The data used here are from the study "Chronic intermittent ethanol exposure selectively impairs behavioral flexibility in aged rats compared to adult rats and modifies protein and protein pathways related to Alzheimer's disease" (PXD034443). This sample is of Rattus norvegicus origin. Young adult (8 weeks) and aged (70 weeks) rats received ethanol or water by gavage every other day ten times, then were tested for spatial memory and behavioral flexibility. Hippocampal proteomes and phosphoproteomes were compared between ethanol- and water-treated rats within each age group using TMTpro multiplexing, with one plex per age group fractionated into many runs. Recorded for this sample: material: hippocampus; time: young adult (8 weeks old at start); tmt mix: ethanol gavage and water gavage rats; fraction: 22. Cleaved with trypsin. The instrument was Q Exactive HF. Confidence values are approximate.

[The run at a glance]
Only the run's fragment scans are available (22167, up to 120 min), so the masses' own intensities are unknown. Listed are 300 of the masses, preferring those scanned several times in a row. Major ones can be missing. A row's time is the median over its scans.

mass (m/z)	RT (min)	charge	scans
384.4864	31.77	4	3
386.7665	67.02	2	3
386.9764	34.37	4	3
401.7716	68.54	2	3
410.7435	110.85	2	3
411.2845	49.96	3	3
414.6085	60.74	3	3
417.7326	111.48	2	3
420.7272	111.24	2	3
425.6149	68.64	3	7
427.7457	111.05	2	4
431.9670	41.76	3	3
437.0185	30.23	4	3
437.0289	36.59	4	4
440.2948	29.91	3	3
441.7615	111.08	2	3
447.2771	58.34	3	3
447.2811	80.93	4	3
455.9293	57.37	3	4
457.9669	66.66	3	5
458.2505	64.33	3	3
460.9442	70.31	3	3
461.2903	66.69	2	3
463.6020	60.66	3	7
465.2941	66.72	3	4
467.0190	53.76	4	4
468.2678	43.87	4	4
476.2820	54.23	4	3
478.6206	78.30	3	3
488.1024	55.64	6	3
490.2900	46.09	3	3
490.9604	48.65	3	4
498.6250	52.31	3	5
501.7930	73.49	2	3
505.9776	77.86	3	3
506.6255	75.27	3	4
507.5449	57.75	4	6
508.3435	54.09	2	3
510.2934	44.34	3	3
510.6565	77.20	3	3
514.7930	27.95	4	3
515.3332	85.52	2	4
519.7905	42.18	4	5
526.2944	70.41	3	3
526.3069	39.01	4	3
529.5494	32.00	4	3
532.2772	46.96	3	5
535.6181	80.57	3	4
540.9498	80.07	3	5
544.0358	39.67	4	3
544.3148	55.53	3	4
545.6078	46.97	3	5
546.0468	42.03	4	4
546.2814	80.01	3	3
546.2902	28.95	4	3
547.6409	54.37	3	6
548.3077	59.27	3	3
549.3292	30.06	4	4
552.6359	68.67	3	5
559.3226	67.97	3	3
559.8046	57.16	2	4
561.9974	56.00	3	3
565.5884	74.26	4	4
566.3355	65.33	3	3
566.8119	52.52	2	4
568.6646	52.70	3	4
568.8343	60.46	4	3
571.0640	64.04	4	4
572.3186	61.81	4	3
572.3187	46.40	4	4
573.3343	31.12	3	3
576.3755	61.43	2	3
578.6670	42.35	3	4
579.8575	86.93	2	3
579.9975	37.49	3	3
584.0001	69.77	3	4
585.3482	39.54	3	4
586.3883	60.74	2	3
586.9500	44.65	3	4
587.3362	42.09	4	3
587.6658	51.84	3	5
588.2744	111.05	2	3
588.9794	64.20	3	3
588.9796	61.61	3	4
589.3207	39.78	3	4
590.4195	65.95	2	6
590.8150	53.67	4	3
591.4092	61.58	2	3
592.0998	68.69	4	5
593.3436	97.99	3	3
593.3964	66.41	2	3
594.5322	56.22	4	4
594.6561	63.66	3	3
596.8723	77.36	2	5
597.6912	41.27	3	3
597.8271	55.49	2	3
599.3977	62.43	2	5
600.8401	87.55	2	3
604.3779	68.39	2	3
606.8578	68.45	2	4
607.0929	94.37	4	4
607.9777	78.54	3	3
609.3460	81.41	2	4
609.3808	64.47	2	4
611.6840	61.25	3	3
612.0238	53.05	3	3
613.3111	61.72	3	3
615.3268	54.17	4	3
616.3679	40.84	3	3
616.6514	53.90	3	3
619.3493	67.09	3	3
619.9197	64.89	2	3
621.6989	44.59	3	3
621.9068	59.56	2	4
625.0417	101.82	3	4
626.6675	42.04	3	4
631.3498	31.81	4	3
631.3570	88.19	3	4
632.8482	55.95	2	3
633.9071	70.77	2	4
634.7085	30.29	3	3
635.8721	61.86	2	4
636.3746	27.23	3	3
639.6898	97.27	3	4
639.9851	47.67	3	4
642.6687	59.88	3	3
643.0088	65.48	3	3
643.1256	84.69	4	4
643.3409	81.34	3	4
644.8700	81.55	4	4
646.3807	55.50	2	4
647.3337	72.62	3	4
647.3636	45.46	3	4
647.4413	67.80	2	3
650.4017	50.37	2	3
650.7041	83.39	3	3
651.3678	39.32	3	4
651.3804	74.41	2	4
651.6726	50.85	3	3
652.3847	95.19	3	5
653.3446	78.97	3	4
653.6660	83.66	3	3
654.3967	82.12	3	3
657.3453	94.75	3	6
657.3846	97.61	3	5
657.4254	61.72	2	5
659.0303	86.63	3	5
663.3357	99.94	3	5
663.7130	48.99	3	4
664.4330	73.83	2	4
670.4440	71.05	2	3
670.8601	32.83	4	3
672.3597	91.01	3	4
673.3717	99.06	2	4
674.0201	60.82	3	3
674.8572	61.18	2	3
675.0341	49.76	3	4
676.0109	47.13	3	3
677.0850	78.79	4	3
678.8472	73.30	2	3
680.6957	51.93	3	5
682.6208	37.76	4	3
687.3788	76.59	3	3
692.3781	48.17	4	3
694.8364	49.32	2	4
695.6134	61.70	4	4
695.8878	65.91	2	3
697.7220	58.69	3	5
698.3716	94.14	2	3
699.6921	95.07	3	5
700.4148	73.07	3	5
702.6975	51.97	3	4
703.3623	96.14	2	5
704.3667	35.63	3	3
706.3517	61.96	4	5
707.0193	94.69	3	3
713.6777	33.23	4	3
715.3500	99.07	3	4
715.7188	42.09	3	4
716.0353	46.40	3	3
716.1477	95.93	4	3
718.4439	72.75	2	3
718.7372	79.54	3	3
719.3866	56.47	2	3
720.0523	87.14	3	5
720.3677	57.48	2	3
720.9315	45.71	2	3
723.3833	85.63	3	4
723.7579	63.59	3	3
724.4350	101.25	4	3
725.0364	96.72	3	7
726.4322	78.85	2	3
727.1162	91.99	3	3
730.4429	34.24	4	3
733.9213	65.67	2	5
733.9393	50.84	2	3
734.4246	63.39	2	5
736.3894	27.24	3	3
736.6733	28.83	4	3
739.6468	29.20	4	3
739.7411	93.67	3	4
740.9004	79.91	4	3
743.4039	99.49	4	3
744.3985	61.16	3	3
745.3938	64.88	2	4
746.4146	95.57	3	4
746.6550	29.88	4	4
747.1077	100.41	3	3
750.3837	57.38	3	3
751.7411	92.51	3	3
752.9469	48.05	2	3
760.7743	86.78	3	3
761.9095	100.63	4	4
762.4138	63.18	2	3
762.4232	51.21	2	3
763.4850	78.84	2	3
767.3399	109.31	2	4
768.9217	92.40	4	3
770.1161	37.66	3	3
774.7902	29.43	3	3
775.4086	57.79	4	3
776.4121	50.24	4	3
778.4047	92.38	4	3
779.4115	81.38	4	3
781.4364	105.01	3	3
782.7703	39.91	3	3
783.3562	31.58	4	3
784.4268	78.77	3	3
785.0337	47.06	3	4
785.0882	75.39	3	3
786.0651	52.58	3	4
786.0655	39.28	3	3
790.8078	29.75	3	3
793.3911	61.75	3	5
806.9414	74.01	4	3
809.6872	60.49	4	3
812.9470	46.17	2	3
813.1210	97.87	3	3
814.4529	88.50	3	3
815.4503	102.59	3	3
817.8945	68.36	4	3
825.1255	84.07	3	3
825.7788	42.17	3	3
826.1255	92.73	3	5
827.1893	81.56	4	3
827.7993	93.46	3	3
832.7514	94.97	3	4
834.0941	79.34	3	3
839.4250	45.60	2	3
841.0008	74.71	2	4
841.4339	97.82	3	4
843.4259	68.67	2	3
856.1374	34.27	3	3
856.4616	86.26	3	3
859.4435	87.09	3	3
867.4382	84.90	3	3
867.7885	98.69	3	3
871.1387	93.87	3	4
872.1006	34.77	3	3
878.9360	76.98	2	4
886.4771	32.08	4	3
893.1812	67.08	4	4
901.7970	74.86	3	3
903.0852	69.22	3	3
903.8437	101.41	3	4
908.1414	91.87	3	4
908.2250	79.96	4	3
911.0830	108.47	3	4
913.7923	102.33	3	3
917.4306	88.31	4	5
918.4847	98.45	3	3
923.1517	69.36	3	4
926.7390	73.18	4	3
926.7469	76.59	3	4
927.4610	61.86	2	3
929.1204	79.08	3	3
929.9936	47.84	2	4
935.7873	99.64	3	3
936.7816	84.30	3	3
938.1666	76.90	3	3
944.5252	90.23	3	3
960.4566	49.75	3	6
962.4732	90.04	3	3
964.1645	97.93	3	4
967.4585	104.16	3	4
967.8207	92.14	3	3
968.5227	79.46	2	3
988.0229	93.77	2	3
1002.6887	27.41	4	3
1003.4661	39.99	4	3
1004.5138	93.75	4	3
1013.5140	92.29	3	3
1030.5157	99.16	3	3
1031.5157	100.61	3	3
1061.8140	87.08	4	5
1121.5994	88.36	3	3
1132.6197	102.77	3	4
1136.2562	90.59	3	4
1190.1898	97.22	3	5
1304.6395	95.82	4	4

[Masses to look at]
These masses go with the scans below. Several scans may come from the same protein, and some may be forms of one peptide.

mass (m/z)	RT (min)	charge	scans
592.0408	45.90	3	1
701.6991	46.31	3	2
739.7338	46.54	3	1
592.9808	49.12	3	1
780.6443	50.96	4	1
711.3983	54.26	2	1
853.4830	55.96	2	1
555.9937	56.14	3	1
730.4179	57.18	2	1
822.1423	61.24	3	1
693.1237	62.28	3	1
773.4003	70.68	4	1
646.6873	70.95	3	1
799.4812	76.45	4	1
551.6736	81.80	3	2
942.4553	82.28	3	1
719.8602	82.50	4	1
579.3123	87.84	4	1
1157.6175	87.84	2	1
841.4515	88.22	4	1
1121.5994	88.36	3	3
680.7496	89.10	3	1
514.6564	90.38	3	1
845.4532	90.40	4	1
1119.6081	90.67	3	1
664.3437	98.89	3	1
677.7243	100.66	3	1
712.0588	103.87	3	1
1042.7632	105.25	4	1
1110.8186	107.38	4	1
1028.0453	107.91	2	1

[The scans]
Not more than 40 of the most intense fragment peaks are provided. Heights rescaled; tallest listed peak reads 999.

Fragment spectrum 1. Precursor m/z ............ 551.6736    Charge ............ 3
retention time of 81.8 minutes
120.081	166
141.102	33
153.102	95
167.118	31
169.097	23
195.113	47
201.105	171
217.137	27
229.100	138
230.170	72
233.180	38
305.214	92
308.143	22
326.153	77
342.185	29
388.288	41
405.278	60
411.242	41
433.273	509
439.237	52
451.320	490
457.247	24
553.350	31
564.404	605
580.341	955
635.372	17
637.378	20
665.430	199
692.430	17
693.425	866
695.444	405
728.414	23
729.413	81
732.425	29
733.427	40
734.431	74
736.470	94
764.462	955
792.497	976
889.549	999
Interpreted peaks:
451.320  y1
564.404  y2
695.444  y3
792.497  y4
889.549  y5
433.273  b1
580.341  b2
693.425  b3
764.462  b4
405.278  a1
665.430  a3
736.470  a4
141.102  AP-CO internal
167.118  PP-CO internal
169.097  AP internal
195.113  PP internal
201.105  PM-CO internal
229.100  PM internal
326.153  PPM internal
342.185  PML internal
439.237  PPML internal
120.081  imm F
305.214  intact tag
Best candidate: [+304.2071]-QFLAPPMLK[+304.2071] (confidence 0.99)
Source protein: SH3 and multiple ankyrin repeat domains protein 2 (Shank2, Q9QX74)

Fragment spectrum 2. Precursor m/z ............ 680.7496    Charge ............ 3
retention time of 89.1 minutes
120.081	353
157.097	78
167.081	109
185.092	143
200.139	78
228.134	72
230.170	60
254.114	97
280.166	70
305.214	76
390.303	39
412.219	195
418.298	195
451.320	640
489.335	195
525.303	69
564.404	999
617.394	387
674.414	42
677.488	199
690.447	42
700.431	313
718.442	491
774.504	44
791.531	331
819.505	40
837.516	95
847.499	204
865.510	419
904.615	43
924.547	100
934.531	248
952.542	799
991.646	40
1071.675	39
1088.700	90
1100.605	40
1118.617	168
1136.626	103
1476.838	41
Interpreted peaks:
451.320  y1
564.404  y2
677.488  y3
791.531  y4
904.615  y5
991.646  y6
1088.700  y7
418.298  b1
489.335  b2
617.394  b3
718.442  b4
865.510  b5
952.542  b6
1136.626  b8
1476.838  b11
774.504  y4-NH3
1071.675  y7-NH3
700.431  b4-H2O
847.499  b5-H2O
934.531  b6-H2O
1118.617  b8-H2O
390.303  a1
690.447  a4
837.516  a5
924.547  a6
157.097  SP-CO internal
167.081  SP-H2O internal
185.092  SP internal
200.139  IN-CO internal
228.134  IN internal
412.219  PSIN internal
525.303  PSINI internal
120.081  imm F
305.214  intact tag
Best candidate: [+304.2071]-LAQTFSPSINILK[+304.2071] (confidence 0.99)
Source protein: Threonine synthase-like 1 (Thnsl1, E9PTK4)

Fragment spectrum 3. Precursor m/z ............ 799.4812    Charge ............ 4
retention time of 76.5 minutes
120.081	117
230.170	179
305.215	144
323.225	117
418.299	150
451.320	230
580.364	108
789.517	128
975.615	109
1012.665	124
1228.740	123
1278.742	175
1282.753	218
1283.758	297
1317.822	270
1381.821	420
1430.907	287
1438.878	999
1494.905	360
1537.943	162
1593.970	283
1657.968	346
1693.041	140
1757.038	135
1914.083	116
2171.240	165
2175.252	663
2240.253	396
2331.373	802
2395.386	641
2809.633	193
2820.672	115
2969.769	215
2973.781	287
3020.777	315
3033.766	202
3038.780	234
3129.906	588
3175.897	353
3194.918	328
Interpreted peaks:
451.320  y1
580.364  y2
1012.665  y3
1228.740  y5
1438.878  y7
1537.943  y8
1282.753  b6
1381.821  b7
1494.905  b8
1657.968  b9
1757.038  b10
1317.822  b7-CH4SO
1430.907  b8-CH4SO
1593.970  b9-CH4SO
1693.041  b10-CH4SO
3194.918  prec
305.215  intact tag
1283.758  b6 isotope
Best candidate: [+304.2071]-MK[+304.2071]PLM[+15.9949]GVIYVPLTDK[+304.2071]EK[+304.2071] (confidence 0.60); [+304.2071]-M[+15.9949]K[+304.2071]PLMGVIYVPLTDK[+304.2071]EK[+304.2071] (confidence 0.35)
Source protein: Protein-L-isoaspartate(D-aspartate) O-methyltransferase (Pcmt1, P22062)

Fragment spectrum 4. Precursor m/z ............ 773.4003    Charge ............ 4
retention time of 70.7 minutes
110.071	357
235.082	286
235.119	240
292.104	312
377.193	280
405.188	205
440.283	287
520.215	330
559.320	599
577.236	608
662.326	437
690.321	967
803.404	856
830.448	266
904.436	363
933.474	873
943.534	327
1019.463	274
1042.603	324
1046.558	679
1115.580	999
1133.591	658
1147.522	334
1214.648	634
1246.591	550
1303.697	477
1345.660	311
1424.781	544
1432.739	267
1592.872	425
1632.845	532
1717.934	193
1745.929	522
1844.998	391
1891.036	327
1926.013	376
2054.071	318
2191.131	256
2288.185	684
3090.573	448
Interpreted peaks:
559.320  y5
904.436  y8
1019.463  y9
1147.522  y10
1246.591  y11
1345.660  y12
1632.845  b12
1745.929  b13
1844.998  b14
2288.185  b18
1717.934  a13
3090.573  prec
110.071  imm H
Best candidate: [+304.2071]-HN[-17.0265]GIDGLIPHQYIVVQDTEDGVVER (confidence 0.20); [+304.2071]-HNGIDGLIPHQ[-17.0265]YIVVQDTEDGVVER (confidence 0.15)
Source protein: SLIT-ROBO Rho GTPase-activating protein 2 (Srgap2, D4A208), if the peptide is right

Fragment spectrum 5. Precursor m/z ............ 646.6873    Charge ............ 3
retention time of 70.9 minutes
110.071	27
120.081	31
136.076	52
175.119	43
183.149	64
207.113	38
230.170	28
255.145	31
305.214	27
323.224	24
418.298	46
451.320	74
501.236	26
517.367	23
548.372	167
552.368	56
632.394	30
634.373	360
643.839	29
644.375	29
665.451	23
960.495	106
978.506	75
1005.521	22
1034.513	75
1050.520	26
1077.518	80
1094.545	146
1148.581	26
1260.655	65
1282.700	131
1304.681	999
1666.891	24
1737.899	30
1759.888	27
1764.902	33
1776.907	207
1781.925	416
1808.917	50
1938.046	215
Interpreted peaks:
175.119  y1
644.375  y6
1094.545  y10
1304.681  y12
418.298  b1
634.373  b3
1666.891  b13
255.145  y2-NH3
1077.518  y10-NH3
643.839  y12-H2O^2
1938.046  prec
305.214  intact tag
Best candidate: [+304.2071]-LTDPIPTTETSIAPR with a sodium ion in place of a proton (+21.982 Da) (unlocalised) (confidence 0.40)
Source protein: AP2-associated protein kinase 1 (Aak1, P0C1X8), if the peptide is right

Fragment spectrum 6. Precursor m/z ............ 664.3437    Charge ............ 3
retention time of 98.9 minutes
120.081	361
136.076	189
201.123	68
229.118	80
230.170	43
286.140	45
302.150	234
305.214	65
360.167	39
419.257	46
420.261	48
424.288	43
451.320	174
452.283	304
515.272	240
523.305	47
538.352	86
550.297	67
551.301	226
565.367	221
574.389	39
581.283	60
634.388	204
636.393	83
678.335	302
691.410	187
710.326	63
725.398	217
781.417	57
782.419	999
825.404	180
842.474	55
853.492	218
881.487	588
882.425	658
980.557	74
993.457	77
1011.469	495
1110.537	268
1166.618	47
Interpreted peaks:
302.150  y2
515.272  y4
678.335  y5
825.404  y6
882.425  y7
1011.469  y8
1110.537  y9
452.283  b1
565.367  b2
725.398  b3
782.419  b4
881.487  b5
980.557  b6
1166.618  b8
993.457  y8-H2O
424.288  a1
853.492  a5
201.123  VE-CO internal
229.118  VE internal
286.140  VEG internal
120.081  imm F
136.076  imm Y
305.214  intact tag
Best candidate: [+304.2071]-FLC[+57.0215]GVVEGFYGRPW (confidence 0.99)
Source protein: Protein O-GlcNAcase (Oga, Q8VIJ5)

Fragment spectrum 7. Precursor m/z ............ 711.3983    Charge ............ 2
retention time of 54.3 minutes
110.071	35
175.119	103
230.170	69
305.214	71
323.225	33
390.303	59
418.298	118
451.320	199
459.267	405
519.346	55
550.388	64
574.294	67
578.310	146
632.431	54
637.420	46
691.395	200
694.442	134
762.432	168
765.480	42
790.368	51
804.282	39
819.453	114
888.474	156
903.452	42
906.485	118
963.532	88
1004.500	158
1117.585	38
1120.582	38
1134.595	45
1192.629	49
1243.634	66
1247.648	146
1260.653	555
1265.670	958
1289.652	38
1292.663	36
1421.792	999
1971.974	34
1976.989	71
Interpreted peaks:
175.119  y1
459.267  y4
574.294  y5
790.368  y7
903.452  y8
1004.500  y9
418.298  b1
519.346  b2
632.431  b3
963.532  b6
1134.595  b8
390.303  a1
1421.792  prec
305.214  intact tag
Best candidate: [+304.2071]-ITISEDGNLR (confidence 0.99)
Source protein: Contactin-4 (Cntn4, Q62845)

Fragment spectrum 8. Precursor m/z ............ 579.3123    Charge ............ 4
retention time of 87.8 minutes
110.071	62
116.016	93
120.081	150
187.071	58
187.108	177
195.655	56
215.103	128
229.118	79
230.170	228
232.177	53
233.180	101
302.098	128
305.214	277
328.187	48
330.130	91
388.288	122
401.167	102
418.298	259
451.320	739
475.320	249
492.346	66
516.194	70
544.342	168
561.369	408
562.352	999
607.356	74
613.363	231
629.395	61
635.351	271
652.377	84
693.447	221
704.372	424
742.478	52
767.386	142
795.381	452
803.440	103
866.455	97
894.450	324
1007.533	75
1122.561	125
Interpreted peaks:
451.320  y1
693.447  y3
418.298  b1
475.320  b2
635.351  b3
795.381  b4
894.450  b5
1007.533  b6
1122.561  b7
562.352  y2-H2O
607.356  a3
767.386  a4
866.455  a5
187.071  DA internal
187.108  DV-CO internal
215.103  DV internal
229.118  ID internal
302.098  DAD internal
328.187  VID internal
330.130  DVD internal
401.167  DVDA internal
305.214  intact tag
Best candidate: [+304.2071]-LGC[+57.0215]C[+57.0215]VIDVDADVLEK[+304.2071] (confidence 0.99)
Source protein: Threonine synthase-like 1 (Thnsl1, E9PTK4)

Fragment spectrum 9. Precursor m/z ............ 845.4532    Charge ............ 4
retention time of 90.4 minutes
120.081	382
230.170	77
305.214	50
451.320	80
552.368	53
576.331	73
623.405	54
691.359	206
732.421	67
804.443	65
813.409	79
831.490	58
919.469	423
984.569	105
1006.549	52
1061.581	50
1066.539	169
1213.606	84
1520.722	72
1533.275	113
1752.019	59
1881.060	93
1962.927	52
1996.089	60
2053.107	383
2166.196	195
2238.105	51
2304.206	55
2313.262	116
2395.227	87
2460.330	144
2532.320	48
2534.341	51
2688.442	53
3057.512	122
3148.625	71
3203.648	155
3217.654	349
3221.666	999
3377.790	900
Interpreted peaks:
451.320  y1
552.368  y2
623.405  y3
984.569  y6
1881.060  y11
1996.089  y12
2053.107  y13
2166.196  y14
2313.262  y15
2460.330  y16
2688.442  y18
576.331  b3
691.359  b4
804.443  b5
919.469  b6
1066.539  b7
1213.606  b8
1962.927  b15
2395.227  b16
120.081  imm F
305.214  intact tag
Best candidate: [+304.2071]-GVDDLDFFIGDEAIEK[+304.2071]PTYATK[+304.2071] with a sodium ion in place of a proton (+21.982 Da); the site is not settled (confidence 0.90)
Source protein: Actin-related protein 3 (Actr3, Q4V7C7)

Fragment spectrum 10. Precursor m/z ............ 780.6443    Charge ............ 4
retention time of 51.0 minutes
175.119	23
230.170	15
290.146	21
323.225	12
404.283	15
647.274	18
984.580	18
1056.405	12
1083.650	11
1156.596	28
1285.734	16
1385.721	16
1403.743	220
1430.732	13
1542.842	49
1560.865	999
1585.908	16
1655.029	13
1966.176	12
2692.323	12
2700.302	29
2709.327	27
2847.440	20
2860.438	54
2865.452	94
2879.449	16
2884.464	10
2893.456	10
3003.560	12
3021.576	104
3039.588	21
Interpreted peaks: nothing assigned
Best candidate: no confident match

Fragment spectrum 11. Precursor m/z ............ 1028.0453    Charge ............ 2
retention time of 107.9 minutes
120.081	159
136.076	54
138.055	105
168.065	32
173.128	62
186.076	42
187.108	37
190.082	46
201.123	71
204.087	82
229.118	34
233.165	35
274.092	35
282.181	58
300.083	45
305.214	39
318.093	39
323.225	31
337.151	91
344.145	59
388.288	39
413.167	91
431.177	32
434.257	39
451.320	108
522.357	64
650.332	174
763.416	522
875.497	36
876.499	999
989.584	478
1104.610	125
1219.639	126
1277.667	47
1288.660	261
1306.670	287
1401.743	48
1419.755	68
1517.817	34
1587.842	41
Interpreted peaks:
190.082  y2
337.151  y3
434.257  b1
650.332  b3
763.416  b4
876.499  b5
989.584  b6
1104.610  b7
1219.639  b8
1306.670  b9
1419.755  b10
1288.660  b9-H2O
1401.743  b10-H2O
1587.842  b12-H2O
173.128  SL-CO internal
187.108  VS internal
201.123  SL internal
229.118  DL internal
300.083  DDS-H2O internal
318.093  DDS internal
344.145  LDD internal
431.177  LDDS internal
120.081  imm F
305.214  intact tag
Best candidate: [+304.2071]-ETDLLLDDSLVSLFGN (confidence 0.99)
Source protein: Peroxiredoxin-5, mitochondrial (Prdx5, Q9R063)

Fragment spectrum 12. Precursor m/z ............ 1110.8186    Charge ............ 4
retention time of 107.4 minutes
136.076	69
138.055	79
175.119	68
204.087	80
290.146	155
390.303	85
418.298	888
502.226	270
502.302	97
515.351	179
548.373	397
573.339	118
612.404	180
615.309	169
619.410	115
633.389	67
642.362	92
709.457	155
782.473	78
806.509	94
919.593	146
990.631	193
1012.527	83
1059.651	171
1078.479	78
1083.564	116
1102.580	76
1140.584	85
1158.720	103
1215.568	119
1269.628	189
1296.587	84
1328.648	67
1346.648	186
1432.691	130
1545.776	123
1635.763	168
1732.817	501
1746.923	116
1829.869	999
Interpreted peaks:
175.119  y1
290.146  y2
502.226  y4
615.309  y5
1078.479  y9
1296.587  y11
1635.763  y14
1732.817  y15
1829.869  y16
418.298  b1
515.351  b2
612.404  b3
709.457  b4
806.509  b5
919.593  b6
990.631  b7
1059.651  b8-H2O
1158.720  b9-H2O
390.303  a1
502.302  PPPPL internal
573.339  PPPPLA internal
Best candidate: [+304.2071]-IPPPPLASVDLDEDFLFTEPLPPPLEFANSFDIPDDR (confidence 0.90)
Source protein: SH3 and multiple ankyrin repeat domains protein 2 (Shank2, Q9QX74)

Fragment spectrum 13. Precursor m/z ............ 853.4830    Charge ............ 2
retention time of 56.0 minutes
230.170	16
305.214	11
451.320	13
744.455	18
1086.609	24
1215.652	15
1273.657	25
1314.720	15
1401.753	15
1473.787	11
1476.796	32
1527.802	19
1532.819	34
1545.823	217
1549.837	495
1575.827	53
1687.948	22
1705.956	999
Interpreted peaks:
451.320  y1
1086.609  y8
1215.652  y9
1314.720  y10
1705.956  prec
305.214  intact tag
Best candidate: [+304.2071]-SVEAAAELSAK[+304.2071] with a sodium ion in place of a proton (+21.982 Da); the site is not settled (confidence 0.40)
Source protein: Parathymosin (Ptms, P04550), if the peptide is right

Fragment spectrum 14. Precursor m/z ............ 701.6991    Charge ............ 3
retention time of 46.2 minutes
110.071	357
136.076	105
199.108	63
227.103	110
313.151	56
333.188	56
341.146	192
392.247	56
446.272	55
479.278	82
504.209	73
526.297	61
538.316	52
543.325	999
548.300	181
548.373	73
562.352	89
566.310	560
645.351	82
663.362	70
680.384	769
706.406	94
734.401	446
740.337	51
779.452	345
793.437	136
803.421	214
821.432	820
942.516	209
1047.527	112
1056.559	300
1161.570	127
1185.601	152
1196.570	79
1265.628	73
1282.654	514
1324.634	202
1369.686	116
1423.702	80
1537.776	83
Interpreted peaks:
333.188  y3
446.272  y4
543.325  y5
680.384  y6
779.452  y7
942.516  y8
1056.559  y9
1185.601  y10
1282.654  y11
1369.686  y12
1537.776  y14
392.247  b1
479.278  b2
566.310  b3
663.362  b4
734.401  b5
821.432  b6
1047.527  b8
1161.570  b9
1324.634  b10
1423.702  b11
526.297  y5-NH3
1265.628  y11-NH3
548.300  b3-H2O
645.351  b4-H2O
803.421  b6-H2O
538.316  a3
706.406  a5
793.437  a6
199.108  PE-CO internal
227.103  PE internal
341.146  PEN internal
504.209  PENY internal
740.337  PENYVH internal
110.071  imm H
136.076  imm Y
Best candidate: [+304.2071]-SSSPASPENYVHPLTGR (confidence 0.99)
Source protein: SH3 and multiple ankyrin repeat domains protein 2 (Shank2, Q9QX74)

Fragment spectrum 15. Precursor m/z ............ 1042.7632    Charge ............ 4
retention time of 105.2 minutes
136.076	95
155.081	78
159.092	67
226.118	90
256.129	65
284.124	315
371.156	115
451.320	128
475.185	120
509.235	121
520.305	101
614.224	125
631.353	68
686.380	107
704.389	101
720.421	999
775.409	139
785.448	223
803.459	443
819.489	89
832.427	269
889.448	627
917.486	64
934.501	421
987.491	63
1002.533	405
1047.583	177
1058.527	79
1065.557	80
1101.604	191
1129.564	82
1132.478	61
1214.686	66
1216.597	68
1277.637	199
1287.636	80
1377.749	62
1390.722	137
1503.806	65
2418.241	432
Interpreted peaks:
451.320  y1
720.421  y4
819.489  y5
1065.557  y7
520.305  b2
704.389  b4
803.459  b5
934.501  b6
1047.583  b7
1277.637  b9
1390.722  b10
1503.806  b11
686.380  b4-H2O
785.448  b5-H2O
155.081  PG internal
226.118  PGA internal
475.185  MIDD internal
614.224  PC[+57.0215]SPGD internal
159.092  imm W
Best candidate: [+304.2071]-TNPSVMIDDLLTPC[+57.0215]SPGDPGAIEMTWMDVPGDK[+304.2071] (confidence 0.90)
Source protein: Vacuolar protein sorting-associated protein 4A (Vps4a, Q793F9)

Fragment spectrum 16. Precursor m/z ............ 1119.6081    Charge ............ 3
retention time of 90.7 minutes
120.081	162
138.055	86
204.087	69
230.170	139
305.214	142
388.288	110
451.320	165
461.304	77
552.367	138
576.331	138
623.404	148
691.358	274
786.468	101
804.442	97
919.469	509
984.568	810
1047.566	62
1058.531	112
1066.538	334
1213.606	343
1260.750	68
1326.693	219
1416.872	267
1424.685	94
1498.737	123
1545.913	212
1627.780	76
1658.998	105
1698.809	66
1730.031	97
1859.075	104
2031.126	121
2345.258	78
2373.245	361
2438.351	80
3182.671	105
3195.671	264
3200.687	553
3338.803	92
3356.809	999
Relative to scan 9, this peptide measures about 21.98 Da lighter. The peaks in common include that scan's b5, b6, b7, b8, y1, y2, y3 and y6. Moved by the same mass: scan 9's b16 to 2373.245, y11 to 1859.075, y13 to 2031.126, y16 to 2438.351.
Interpreted peaks:
451.320  y1
552.367  y2
623.404  y3
786.468  y4
984.568  y6
1416.872  y7
1545.913  y8
1658.998  y9
1730.031  y10
1859.075  y11
2031.126  y13
2438.351  y16
461.304  b2
576.331  b3
691.358  b4
804.442  b5
919.469  b6
1066.538  b7
1213.606  b8
1326.693  b9
1498.737  b11
1627.780  b12
1698.809  b13
2373.245  b16
2345.258  a16
3356.809  prec
120.081  imm F
305.214  intact tag
Best candidate: [+304.2071]-GVDDLDFFIGDEAIEK[+304.2071]PTYATK[+304.2071] (confidence 0.99)
Source protein: Actin-related protein 3 (Actr3, Q4V7C7)

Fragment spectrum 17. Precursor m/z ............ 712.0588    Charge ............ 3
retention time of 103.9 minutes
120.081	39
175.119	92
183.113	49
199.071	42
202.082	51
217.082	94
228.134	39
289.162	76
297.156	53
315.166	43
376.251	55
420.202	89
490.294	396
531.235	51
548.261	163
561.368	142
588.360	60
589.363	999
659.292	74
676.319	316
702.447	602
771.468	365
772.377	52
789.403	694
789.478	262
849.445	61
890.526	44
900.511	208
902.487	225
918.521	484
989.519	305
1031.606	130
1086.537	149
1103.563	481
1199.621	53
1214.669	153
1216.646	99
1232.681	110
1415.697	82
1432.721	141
Interpreted peaks:
175.119  y1
289.162  y2
420.202  y3
548.261  y4
676.319  y5
789.403  y6
902.487  y7
989.519  y8
1103.563  y9
1216.646  y10
1432.721  y12
376.251  b1
490.294  b2
589.363  b3
702.447  b4
789.478  b5
918.521  b6
1031.606  b7
1232.681  b9
531.235  y4-NH3
659.292  y5-NH3
772.377  y6-NH3
1086.537  y9-NH3
1199.621  y10-NH3
1415.697  y12-NH3
771.468  b5-H2O
900.511  b6-H2O
1214.669  b9-H2O
561.368  a3
890.526  a6
199.071  SE-H2O internal
202.082  NS internal
217.082  SE internal
228.134  LN internal
297.156  LNS-H2O internal
315.166  LNS internal
Best candidate: [+304.2071]-ANVISELNSILQQMNR (confidence 0.99)
Source protein: SH3 and multiple ankyrin repeat domains protein 2 (Shank2, Q9QX74)

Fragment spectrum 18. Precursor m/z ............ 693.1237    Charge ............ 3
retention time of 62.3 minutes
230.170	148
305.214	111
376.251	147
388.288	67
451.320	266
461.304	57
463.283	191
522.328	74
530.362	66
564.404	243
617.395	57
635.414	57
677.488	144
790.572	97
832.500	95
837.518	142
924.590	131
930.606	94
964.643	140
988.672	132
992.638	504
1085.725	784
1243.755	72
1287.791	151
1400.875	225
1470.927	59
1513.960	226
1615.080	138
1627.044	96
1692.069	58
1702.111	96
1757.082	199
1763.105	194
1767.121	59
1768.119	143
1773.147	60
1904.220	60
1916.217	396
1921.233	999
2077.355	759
Interpreted peaks:
451.320  y1
564.404  y2
677.488  y3
790.572  y4
988.672  y6
1085.725  y7
1615.080  y9
1702.111  y10
376.251  b1
463.283  b2
992.638  b4
1287.791  b7
1400.875  b8
1513.960  b9
1627.044  b10
964.643  a4
2077.355  prec
522.328  PPTLI internal
530.362  PK[+304.2071] internal
617.395  SPK[+304.2071] internal
635.414  PPTLII internal
305.214  intact tag
Best candidate: [+304.2071]-ASPK[+304.2071]PPTLIIK[+304.2071] (confidence 0.99)
Source protein: Disks large-associated protein 3 (Dlgap3, P97838)

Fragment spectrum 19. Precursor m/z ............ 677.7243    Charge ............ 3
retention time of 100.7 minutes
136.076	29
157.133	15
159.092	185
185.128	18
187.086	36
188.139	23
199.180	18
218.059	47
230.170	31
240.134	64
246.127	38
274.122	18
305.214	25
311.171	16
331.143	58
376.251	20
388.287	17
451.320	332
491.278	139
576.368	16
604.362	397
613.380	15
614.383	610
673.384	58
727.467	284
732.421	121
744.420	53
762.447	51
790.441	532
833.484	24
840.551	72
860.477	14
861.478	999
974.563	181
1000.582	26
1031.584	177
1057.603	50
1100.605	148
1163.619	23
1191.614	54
Interpreted peaks:
451.320  y1
614.383  y2
727.467  y3
840.551  y4
1000.582  y5
1057.603  y6
376.251  b1
491.278  b2
604.362  b3
790.441  b4
861.478  b5
974.563  b6
1031.584  b7
1191.614  b8
576.368  a3
762.447  a4
833.484  a5
1163.619  a8
157.133  AL-CO internal
185.128  AL internal
218.059  GC[+57.0215] internal
246.127  C[+57.0215]L-CO internal
274.122  C[+57.0215]L internal
331.143  LGC[+57.0215] internal
136.076  imm Y
159.092  imm W
305.214  intact tag
Best candidate: [+304.2071]-ADIWALGC[+57.0215]LLYK[+304.2071] (confidence 0.99)
Source protein: AP2-associated protein kinase 1 (Aak1, P0C1X8)

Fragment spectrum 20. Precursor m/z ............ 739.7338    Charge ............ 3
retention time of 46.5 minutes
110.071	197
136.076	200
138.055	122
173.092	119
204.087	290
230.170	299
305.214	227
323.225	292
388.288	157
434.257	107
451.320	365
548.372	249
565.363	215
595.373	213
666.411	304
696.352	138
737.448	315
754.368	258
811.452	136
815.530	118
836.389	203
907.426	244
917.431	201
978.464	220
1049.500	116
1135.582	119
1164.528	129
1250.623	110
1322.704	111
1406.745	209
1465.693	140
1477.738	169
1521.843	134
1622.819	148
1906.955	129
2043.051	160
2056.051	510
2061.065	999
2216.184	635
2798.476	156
Interpreted peaks:
451.320  y1
595.373  y3
811.452  y5
1521.843  y8
434.257  b1
696.352  b3
1406.745  b6
1622.819  b8
136.076  imm Y
305.214  intact tag
Best candidate: [+304.2071]-EFN[+0.9840]K[+304.2071]YDTDGSK[+304.2071] (confidence 0.98)
Source protein: Actin-related protein 3 (Actr3, Q4V7C7)

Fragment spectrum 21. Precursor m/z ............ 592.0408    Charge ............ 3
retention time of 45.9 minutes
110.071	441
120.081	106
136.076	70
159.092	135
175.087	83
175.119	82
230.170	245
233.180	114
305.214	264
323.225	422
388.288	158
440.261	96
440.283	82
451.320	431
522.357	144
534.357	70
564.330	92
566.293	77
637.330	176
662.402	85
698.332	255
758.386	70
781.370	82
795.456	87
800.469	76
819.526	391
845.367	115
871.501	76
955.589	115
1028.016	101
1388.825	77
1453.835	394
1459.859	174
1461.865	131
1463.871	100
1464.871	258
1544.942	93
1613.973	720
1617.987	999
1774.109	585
Interpreted peaks:
451.320  y1
522.357  y2
819.526  y5
955.589  b3
662.402  b7^2
1774.109  prec
305.214  intact tag
Best candidate: [+304.2071]-MSK[+304.2071]PSIAK[+304.2071] (confidence 0.50)
Source protein: SLIT-ROBO Rho GTPase-activating protein 2 (Srgap2, D4A208), if the peptide is right

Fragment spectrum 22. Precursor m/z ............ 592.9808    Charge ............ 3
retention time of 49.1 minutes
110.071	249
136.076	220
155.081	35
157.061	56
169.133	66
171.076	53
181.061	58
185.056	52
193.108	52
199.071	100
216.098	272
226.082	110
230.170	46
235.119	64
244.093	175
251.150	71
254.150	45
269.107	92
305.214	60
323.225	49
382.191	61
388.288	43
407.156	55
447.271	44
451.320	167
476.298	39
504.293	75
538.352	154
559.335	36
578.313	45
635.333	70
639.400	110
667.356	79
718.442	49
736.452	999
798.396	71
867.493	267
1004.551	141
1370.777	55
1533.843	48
Interpreted peaks:
451.320  y1
538.352  y2
639.400  y3
736.452  y4
867.493  y5
1004.551  y6
1370.777  y10
1533.843  y11
244.093  b2
407.156  b3
718.442  y4-H2O
226.082  b2-H2O
216.098  a2
155.081  GP internal
251.150  LH internal
254.150  GPV internal
269.107  HM internal
382.191  LHM internal
447.271  PVLH internal
578.313  PVLHM internal
110.071  imm H
136.076  imm Y
305.214  intact tag
Best candidate: NEYGPVLHMPTSK[+304.2071] (confidence 0.99)
Source protein: Pleiotropic regulator 1 (Plrg1, Q9WUC8)

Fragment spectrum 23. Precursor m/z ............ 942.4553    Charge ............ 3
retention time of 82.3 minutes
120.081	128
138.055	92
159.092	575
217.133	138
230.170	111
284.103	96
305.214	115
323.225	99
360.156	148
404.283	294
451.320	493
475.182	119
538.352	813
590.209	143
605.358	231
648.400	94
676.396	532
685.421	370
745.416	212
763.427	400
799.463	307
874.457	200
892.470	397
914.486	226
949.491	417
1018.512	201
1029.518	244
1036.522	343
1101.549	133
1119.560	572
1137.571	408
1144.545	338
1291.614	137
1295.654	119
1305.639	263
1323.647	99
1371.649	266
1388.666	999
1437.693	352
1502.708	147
Interpreted peaks:
451.320  y1
538.352  y2
685.421  y3
799.463  y4
914.486  y5
1029.518  y6
1144.545  y7
1291.614  y8
1388.666  y9
1502.708  y10
404.283  b1
605.358  b3
676.396  b4
763.427  b5
892.470  b6
949.491  b7
1036.522  b8
1137.571  b9
1323.647  b10
1437.693  b11
1371.649  y9-NH3
745.416  b5-H2O
874.457  b6-H2O
1018.512  b8-H2O
1119.560  b9-H2O
1305.639  b10-H2O
648.400  a4
1295.654  a10
360.156  PFD internal
475.182  PFDD internal
590.209  PFDDD internal
120.081  imm F
159.092  imm W
305.214  intact tag
Best candidate: [+304.2071]-VSNASEGSTWNPFDDDNFSK[+304.2071] (confidence 0.99)
Source protein: AP2-associated protein kinase 1 (Aak1, P0C1X8)

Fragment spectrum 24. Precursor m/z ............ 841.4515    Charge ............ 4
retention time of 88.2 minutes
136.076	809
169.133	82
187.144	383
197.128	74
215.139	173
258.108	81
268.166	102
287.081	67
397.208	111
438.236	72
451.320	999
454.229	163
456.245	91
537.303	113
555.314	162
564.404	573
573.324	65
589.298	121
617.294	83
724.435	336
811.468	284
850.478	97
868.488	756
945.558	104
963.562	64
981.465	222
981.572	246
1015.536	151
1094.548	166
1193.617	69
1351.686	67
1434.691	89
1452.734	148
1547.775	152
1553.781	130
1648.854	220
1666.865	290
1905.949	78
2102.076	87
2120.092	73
Interpreted peaks:
451.320  y1
564.404  y2
724.435  y3
811.468  y4
868.488  y5
981.572  y6
215.139  b2
573.324  b6
1553.781  b16
1666.865  b17
2120.092  b22
850.478  y5-H2O
963.562  y6-H2O
197.128  b2-H2O
456.245  b5-H2O
555.314  b6-H2O
1648.854  b17-H2O
2102.076  b22-H2O
187.144  a2
258.108  AEG internal
268.166  PVA internal
397.208  PVAE internal
454.229  PVAEG internal
617.294  PVAEGY internal
136.076  imm Y
Best candidate: TLTGTVIDSGDGVTHVIPVAEGYVIGSC[+57.0215]IK[+304.2071] (confidence 0.90)
Source protein: Actin-related protein 3 (Actr3, Q4V7C7)

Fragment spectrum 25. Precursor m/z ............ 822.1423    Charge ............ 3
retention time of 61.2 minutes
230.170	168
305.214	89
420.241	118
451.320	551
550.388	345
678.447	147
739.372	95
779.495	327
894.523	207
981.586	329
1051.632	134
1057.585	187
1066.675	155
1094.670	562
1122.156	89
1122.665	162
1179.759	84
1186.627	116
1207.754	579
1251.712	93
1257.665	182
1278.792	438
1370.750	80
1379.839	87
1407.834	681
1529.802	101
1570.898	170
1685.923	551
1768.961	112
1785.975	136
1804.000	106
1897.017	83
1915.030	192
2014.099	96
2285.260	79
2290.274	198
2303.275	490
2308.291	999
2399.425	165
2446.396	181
Interpreted peaks:
451.320  y1
550.388  y2
678.447  y3
779.495  y4
894.523  y5
1057.585  y6
1186.627  y7
1257.665  y8
1370.750  y9
420.241  b1
981.586  b3
1094.670  b4
1207.754  b5
1278.792  b6
1407.834  b7
1570.898  b8
1685.923  b9
1915.030  b11
2014.099  b12
1768.961  b10-H2O
1897.017  b11-H2O
1066.675  a4
1179.759  a5
1379.839  a7
305.214  intact tag
Best candidate: [+304.2071]-DK[+304.2071]EIIAEYDTQVK[+304.2071] (confidence 0.99)
Source protein: SLIT-ROBO Rho GTPase-activating protein 2 (Srgap2, D4A208)

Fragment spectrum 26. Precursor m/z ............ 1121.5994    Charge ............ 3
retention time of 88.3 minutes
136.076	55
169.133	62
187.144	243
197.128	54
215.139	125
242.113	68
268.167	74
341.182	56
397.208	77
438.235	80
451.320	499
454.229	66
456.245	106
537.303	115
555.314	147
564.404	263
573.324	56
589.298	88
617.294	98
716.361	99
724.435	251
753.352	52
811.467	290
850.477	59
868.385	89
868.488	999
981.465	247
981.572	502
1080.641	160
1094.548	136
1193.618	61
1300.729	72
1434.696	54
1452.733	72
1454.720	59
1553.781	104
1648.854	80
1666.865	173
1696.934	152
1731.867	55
Same neutral mass as scan 24, in a different charge state and at about the same time. Shared peaks include that scan's b16, b17, y1, y2, y3, y4, y5 and y6.
Interpreted peaks:
451.320  y1
564.404  y2
724.435  y3
811.467  y4
868.488  y5
981.572  y6
1080.641  y7
1300.729  y9
1696.934  y13
215.139  b2
573.324  b6
1454.720  b15
1553.781  b16
1666.865  b17
850.477  y5-H2O
197.128  b2-H2O
456.245  b5-H2O
555.314  b6-H2O
1648.854  b17-H2O
187.144  a2
268.167  PVA internal
397.208  PVAE internal
454.229  PVAEG internal
617.294  PVAEGY internal
136.076  imm Y
Best candidate: TLTGTVIDSGDGVTHVIPVAEGYVIGSC[+57.0215]IK[+304.2071] (confidence 0.90)
Source protein: Actin-related protein 3 (Actr3, Q4V7C7)

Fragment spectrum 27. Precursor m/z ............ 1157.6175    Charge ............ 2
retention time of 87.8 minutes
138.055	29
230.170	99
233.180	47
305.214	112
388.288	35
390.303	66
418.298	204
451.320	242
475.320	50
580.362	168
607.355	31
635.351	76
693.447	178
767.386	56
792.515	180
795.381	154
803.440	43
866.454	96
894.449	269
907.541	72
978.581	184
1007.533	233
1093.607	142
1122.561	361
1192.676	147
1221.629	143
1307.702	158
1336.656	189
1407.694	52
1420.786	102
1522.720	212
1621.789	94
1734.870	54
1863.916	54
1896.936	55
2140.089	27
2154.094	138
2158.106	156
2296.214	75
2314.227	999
The same neutral mass as scan 8, in a different charge state and at about the same time. Shared peaks include that scan's b2, b3, b4, b5, b6, b7, y1 and y3.
Interpreted peaks:
451.320  y1
580.362  y2
693.447  y3
792.515  y4
907.541  y5
978.581  y6
1093.607  y7
1192.676  y8
1307.702  y9
1420.786  y10
1896.936  y14
418.298  b1
475.320  b2
635.351  b3
795.381  b4
894.449  b5
1007.533  b6
1122.561  b7
1221.629  b8
1336.656  b9
1407.694  b10
1522.720  b11
1621.789  b12
1734.870  b13
1863.916  b14
390.303  a1
607.355  a3
767.386  a4
866.454  a5
2314.227  prec
305.214  intact tag
Best candidate: [+304.2071]-LGC[+57.0215]C[+57.0215]VIDVDADVLEK[+304.2071] (confidence 0.99)
Source protein: Threonine synthase-like 1 (Thnsl1, E9PTK4)

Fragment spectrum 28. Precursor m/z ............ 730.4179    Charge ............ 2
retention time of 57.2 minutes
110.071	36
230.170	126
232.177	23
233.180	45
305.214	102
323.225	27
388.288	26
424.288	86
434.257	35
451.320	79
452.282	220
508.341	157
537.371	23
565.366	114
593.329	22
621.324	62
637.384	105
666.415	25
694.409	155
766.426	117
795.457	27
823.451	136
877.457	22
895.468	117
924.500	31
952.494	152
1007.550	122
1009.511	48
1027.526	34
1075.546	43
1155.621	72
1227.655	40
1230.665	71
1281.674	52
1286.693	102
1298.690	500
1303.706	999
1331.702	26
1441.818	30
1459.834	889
Interpreted peaks:
451.320  y1
508.341  y2
637.384  y3
766.426  y4
895.468  y5
452.282  b1
565.366  b2
694.409  b3
823.451  b4
952.494  b5
1009.511  b6
877.457  y5-H2O
424.288  a1
537.371  a2
666.415  a3
795.457  a4
924.500  a5
1459.834  prec
305.214  intact tag
Best candidate: [+304.2071]-FLEEEGK[+304.2071] (confidence 0.99)
Source protein: Threonine synthase-like 1 (Thnsl1, E9PTK4)

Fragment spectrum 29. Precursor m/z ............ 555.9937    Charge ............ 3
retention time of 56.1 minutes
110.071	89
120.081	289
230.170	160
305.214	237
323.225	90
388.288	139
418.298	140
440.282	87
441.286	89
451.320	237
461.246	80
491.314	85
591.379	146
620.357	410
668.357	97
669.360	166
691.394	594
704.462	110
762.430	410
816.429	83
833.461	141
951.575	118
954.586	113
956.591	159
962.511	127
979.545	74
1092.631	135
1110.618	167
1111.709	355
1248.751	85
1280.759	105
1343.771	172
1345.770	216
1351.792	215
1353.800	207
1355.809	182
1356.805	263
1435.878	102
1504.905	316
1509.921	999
Interpreted peaks:
451.320  y1
591.379  y3
704.462  y4
491.314  b2
620.357  b3
691.394  b4
762.430  b5
833.461  b6
962.511  b7
305.214  intact tag
Best candidate: [+304.2071]-SVEAAAELS[-18.0106]AK[+304.2071] (confidence 0.90)
Source protein: Parathymosin (Ptms, P04550)

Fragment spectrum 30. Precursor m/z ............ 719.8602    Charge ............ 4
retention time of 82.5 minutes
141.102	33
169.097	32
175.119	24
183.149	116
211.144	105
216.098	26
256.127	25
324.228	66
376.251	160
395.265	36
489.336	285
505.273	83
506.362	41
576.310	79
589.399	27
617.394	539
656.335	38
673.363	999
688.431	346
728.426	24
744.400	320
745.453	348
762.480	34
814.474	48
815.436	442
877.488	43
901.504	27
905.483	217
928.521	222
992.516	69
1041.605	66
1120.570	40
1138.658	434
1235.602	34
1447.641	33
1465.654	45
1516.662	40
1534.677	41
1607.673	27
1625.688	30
Interpreted peaks:
175.119  y1
505.273  y5
576.310  y6
673.363  y7
744.400  y8
815.436  y9
928.521  y10
1041.605  y11
1138.658  y12
376.251  b1
489.336  b2
617.394  b3
688.431  b4
745.453  b5
905.483  b6
992.516  b7
1120.570  b8
1235.602  b9
1465.654  b11
1625.688  b12
656.335  y7-NH3
728.426  b5-NH3
1447.641  b11-H2O
1607.673  b12-H2O
589.399  a3
877.488  a6
141.102  AP-CO internal
169.097  AP internal
183.149  LP-CO internal
211.144  LP internal
216.098  SQ internal
256.127  PAS internal
324.228  LPL internal
395.265  PLLA internal
Best candidate: [+304.2071]-AIQAGC[+57.0215]SQDDDC[+57.0215]LPLLAAPASVSGR (confidence 0.99)
Source protein: Disks large-associated protein 3 (Dlgap3, P97838)

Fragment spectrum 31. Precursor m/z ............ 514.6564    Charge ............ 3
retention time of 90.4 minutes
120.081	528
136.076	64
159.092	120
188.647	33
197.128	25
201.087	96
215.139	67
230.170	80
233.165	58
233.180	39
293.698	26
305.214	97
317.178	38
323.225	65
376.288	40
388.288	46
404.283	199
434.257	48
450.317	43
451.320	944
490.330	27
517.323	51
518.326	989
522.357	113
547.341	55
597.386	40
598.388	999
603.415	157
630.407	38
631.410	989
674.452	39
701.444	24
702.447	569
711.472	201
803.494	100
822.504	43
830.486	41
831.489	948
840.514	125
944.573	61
Interpreted peaks:
451.320  y1
598.388  y2
711.472  y3
840.514  y4
404.283  b1
518.326  b2
631.410  b3
702.447  b4
831.489  b5
944.573  b6
822.504  y4-H2O
376.288  a1
490.330  a2
603.415  a3
674.452  a4
803.494  a5
201.087  AE internal
120.081  imm F
305.214  intact tag
Best candidate: [+304.2071]-VNLAELFK[+304.2071] (confidence 0.99)
Source protein: Peroxiredoxin-5, mitochondrial (Prdx5, Q9R063)

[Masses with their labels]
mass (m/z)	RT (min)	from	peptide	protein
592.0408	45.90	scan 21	[+304.2071]-MSK[+304.2071]PSIAK[+304.2071] (uncertain)	Srgap2, if the peptide is right
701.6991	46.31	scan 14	[+304.2071]-SSSPASPENYVHPLTGR	Shank2
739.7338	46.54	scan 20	[+304.2071]-EFN[+0.9840]K[+304.2071]YDTDGSK[+304.2071]	Actr3
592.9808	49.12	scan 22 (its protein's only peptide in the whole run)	NEYGPVLHMPTSK[+304.2071]	Plrg1 (rests on one peptide)
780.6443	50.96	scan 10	no label	-
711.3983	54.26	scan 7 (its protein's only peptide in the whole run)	[+304.2071]-ITISEDGNLR	Cntn4 (rests on one peptide)
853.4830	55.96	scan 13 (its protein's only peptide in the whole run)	[+304.2071]-SVEAAAELSAK[+304.2071] and a sodium ion in place of a proton (+21.982 Da), position not fixed by the fragments (only a guess)	Ptms, if the peptide is right (rests on one peptide)
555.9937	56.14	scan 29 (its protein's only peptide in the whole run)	[+304.2071]-SVEAAAELS[-18.0106]AK[+304.2071]	Ptms (rests on one peptide)
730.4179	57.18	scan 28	[+304.2071]-FLEEEGK[+304.2071]	Thnsl1
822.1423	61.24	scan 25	[+304.2071]-DK[+304.2071]EIIAEYDTQVK[+304.2071]	Srgap2
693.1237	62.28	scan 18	[+304.2071]-ASPK[+304.2071]PPTLIIK[+304.2071]	Dlgap3
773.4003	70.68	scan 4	[+304.2071]-HN[-17.0265]GIDGLIPHQYIVVQDTEDGVVER (only a guess)	Srgap2, if the peptide is right
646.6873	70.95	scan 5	[+304.2071]-LTDPIPTTETSIAPR with a sodium ion in place of a proton (+21.982 Da) (unlocalised) (only a guess)	Aak1, if the peptide is right
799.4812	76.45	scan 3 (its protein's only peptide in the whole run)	[+304.2071]-MK[+304.2071]PLM[+15.9949]GVIYVPLTDK[+304.2071]EK[+304.2071] (site uncertain)	Pcmt1 (rests on one peptide)
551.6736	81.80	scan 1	[+304.2071]-QFLAPPMLK[+304.2071]	Shank2
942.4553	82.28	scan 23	[+304.2071]-VSNASEGSTWNPFDDDNFSK[+304.2071]	Aak1
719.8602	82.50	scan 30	[+304.2071]-AIQAGC[+57.0215]SQDDDC[+57.0215]LPLLAAPASVSGR	Dlgap3
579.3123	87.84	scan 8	[+304.2071]-LGC[+57.0215]C[+57.0215]VIDVDADVLEK[+304.2071]	Thnsl1
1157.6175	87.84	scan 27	[+304.2071]-LGC[+57.0215]C[+57.0215]VIDVDADVLEK[+304.2071]	Thnsl1
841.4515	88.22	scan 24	TLTGTVIDSGDGVTHVIPVAEGYVIGSC[+57.0215]IK[+304.2071]	Actr3
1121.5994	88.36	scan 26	TLTGTVIDSGDGVTHVIPVAEGYVIGSC[+57.0215]IK[+304.2071]	Actr3
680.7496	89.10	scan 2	[+304.2071]-LAQTFSPSINILK[+304.2071]	Thnsl1
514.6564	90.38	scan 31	[+304.2071]-VNLAELFK[+304.2071]	Prdx5
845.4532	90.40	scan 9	[+304.2071]-GVDDLDFFIGDEAIEK[+304.2071]PTYATK[+304.2071], carrying a sodium ion in place of a proton (+21.982 Da) at an undetermined site	Actr3
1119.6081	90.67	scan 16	[+304.2071]-GVDDLDFFIGDEAIEK[+304.2071]PTYATK[+304.2071]	Actr3
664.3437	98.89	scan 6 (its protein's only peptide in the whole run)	[+304.2071]-FLC[+57.0215]GVVEGFYGRPW	Oga (rests on one peptide)
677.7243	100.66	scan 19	[+304.2071]-ADIWALGC[+57.0215]LLYK[+304.2071]	Aak1
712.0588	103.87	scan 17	[+304.2071]-ANVISELNSILQQMNR	Shank2
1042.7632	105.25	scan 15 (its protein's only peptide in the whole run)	[+304.2071]-TNPSVMIDDLLTPC[+57.0215]SPGDPGAIEMTWMDVPGDK[+304.2071]	Vps4a (rests on one peptide)
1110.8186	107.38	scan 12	[+304.2071]-IPPPPLASVDLDEDFLFTEPLPPPLEFANSFDIPDDR	Shank2
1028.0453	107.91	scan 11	[+304.2071]-ETDLLLDDSLVSLFGN	Prdx5

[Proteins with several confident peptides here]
- Scans 1, 12, 14 and 17: 4 peptides of SH3 and multiple ankyrin repeat domains protein 2 (Shank2, Q9QX74). These scans cover residues 491-499, 817-833, 1016-1052 and 1246-1261 of its 1474 residues.
- Scans 2, 8, 27 and 28: 3 peptides of Threonine synthase-like 1 (Thnsl1, E9PTK4). These scans cover residues 79-93, 111-117 and 556-568 of its 745 residues.
- Scans 9, 16, 20, 24 and 26: 3 peptides of Actin-related protein 3 (Actr3, Q4V7C7). These scans cover residues 54-75, 162-191 and 241-251 of its 418 residues.
- Scans 11 and 31: 2 peptides of Peroxiredoxin-5, mitochondrial (Prdx5, Q9R063). These scans cover residues 75-82 and 159-174 of its 213 residues.
- Scans 18 and 30: 2 peptides of Disks large-associated protein 3 (Dlgap3, P97838). These scans cover residues 504-528 and 602-612 of its 977 residues.
- Scans 19 and 23: 2 peptides of AP2-associated protein kinase 1 (Aak1, P0C1X8). These scans cover residues 243-254 and 687-706 of its 962 residues. Scan 5 may belong here too.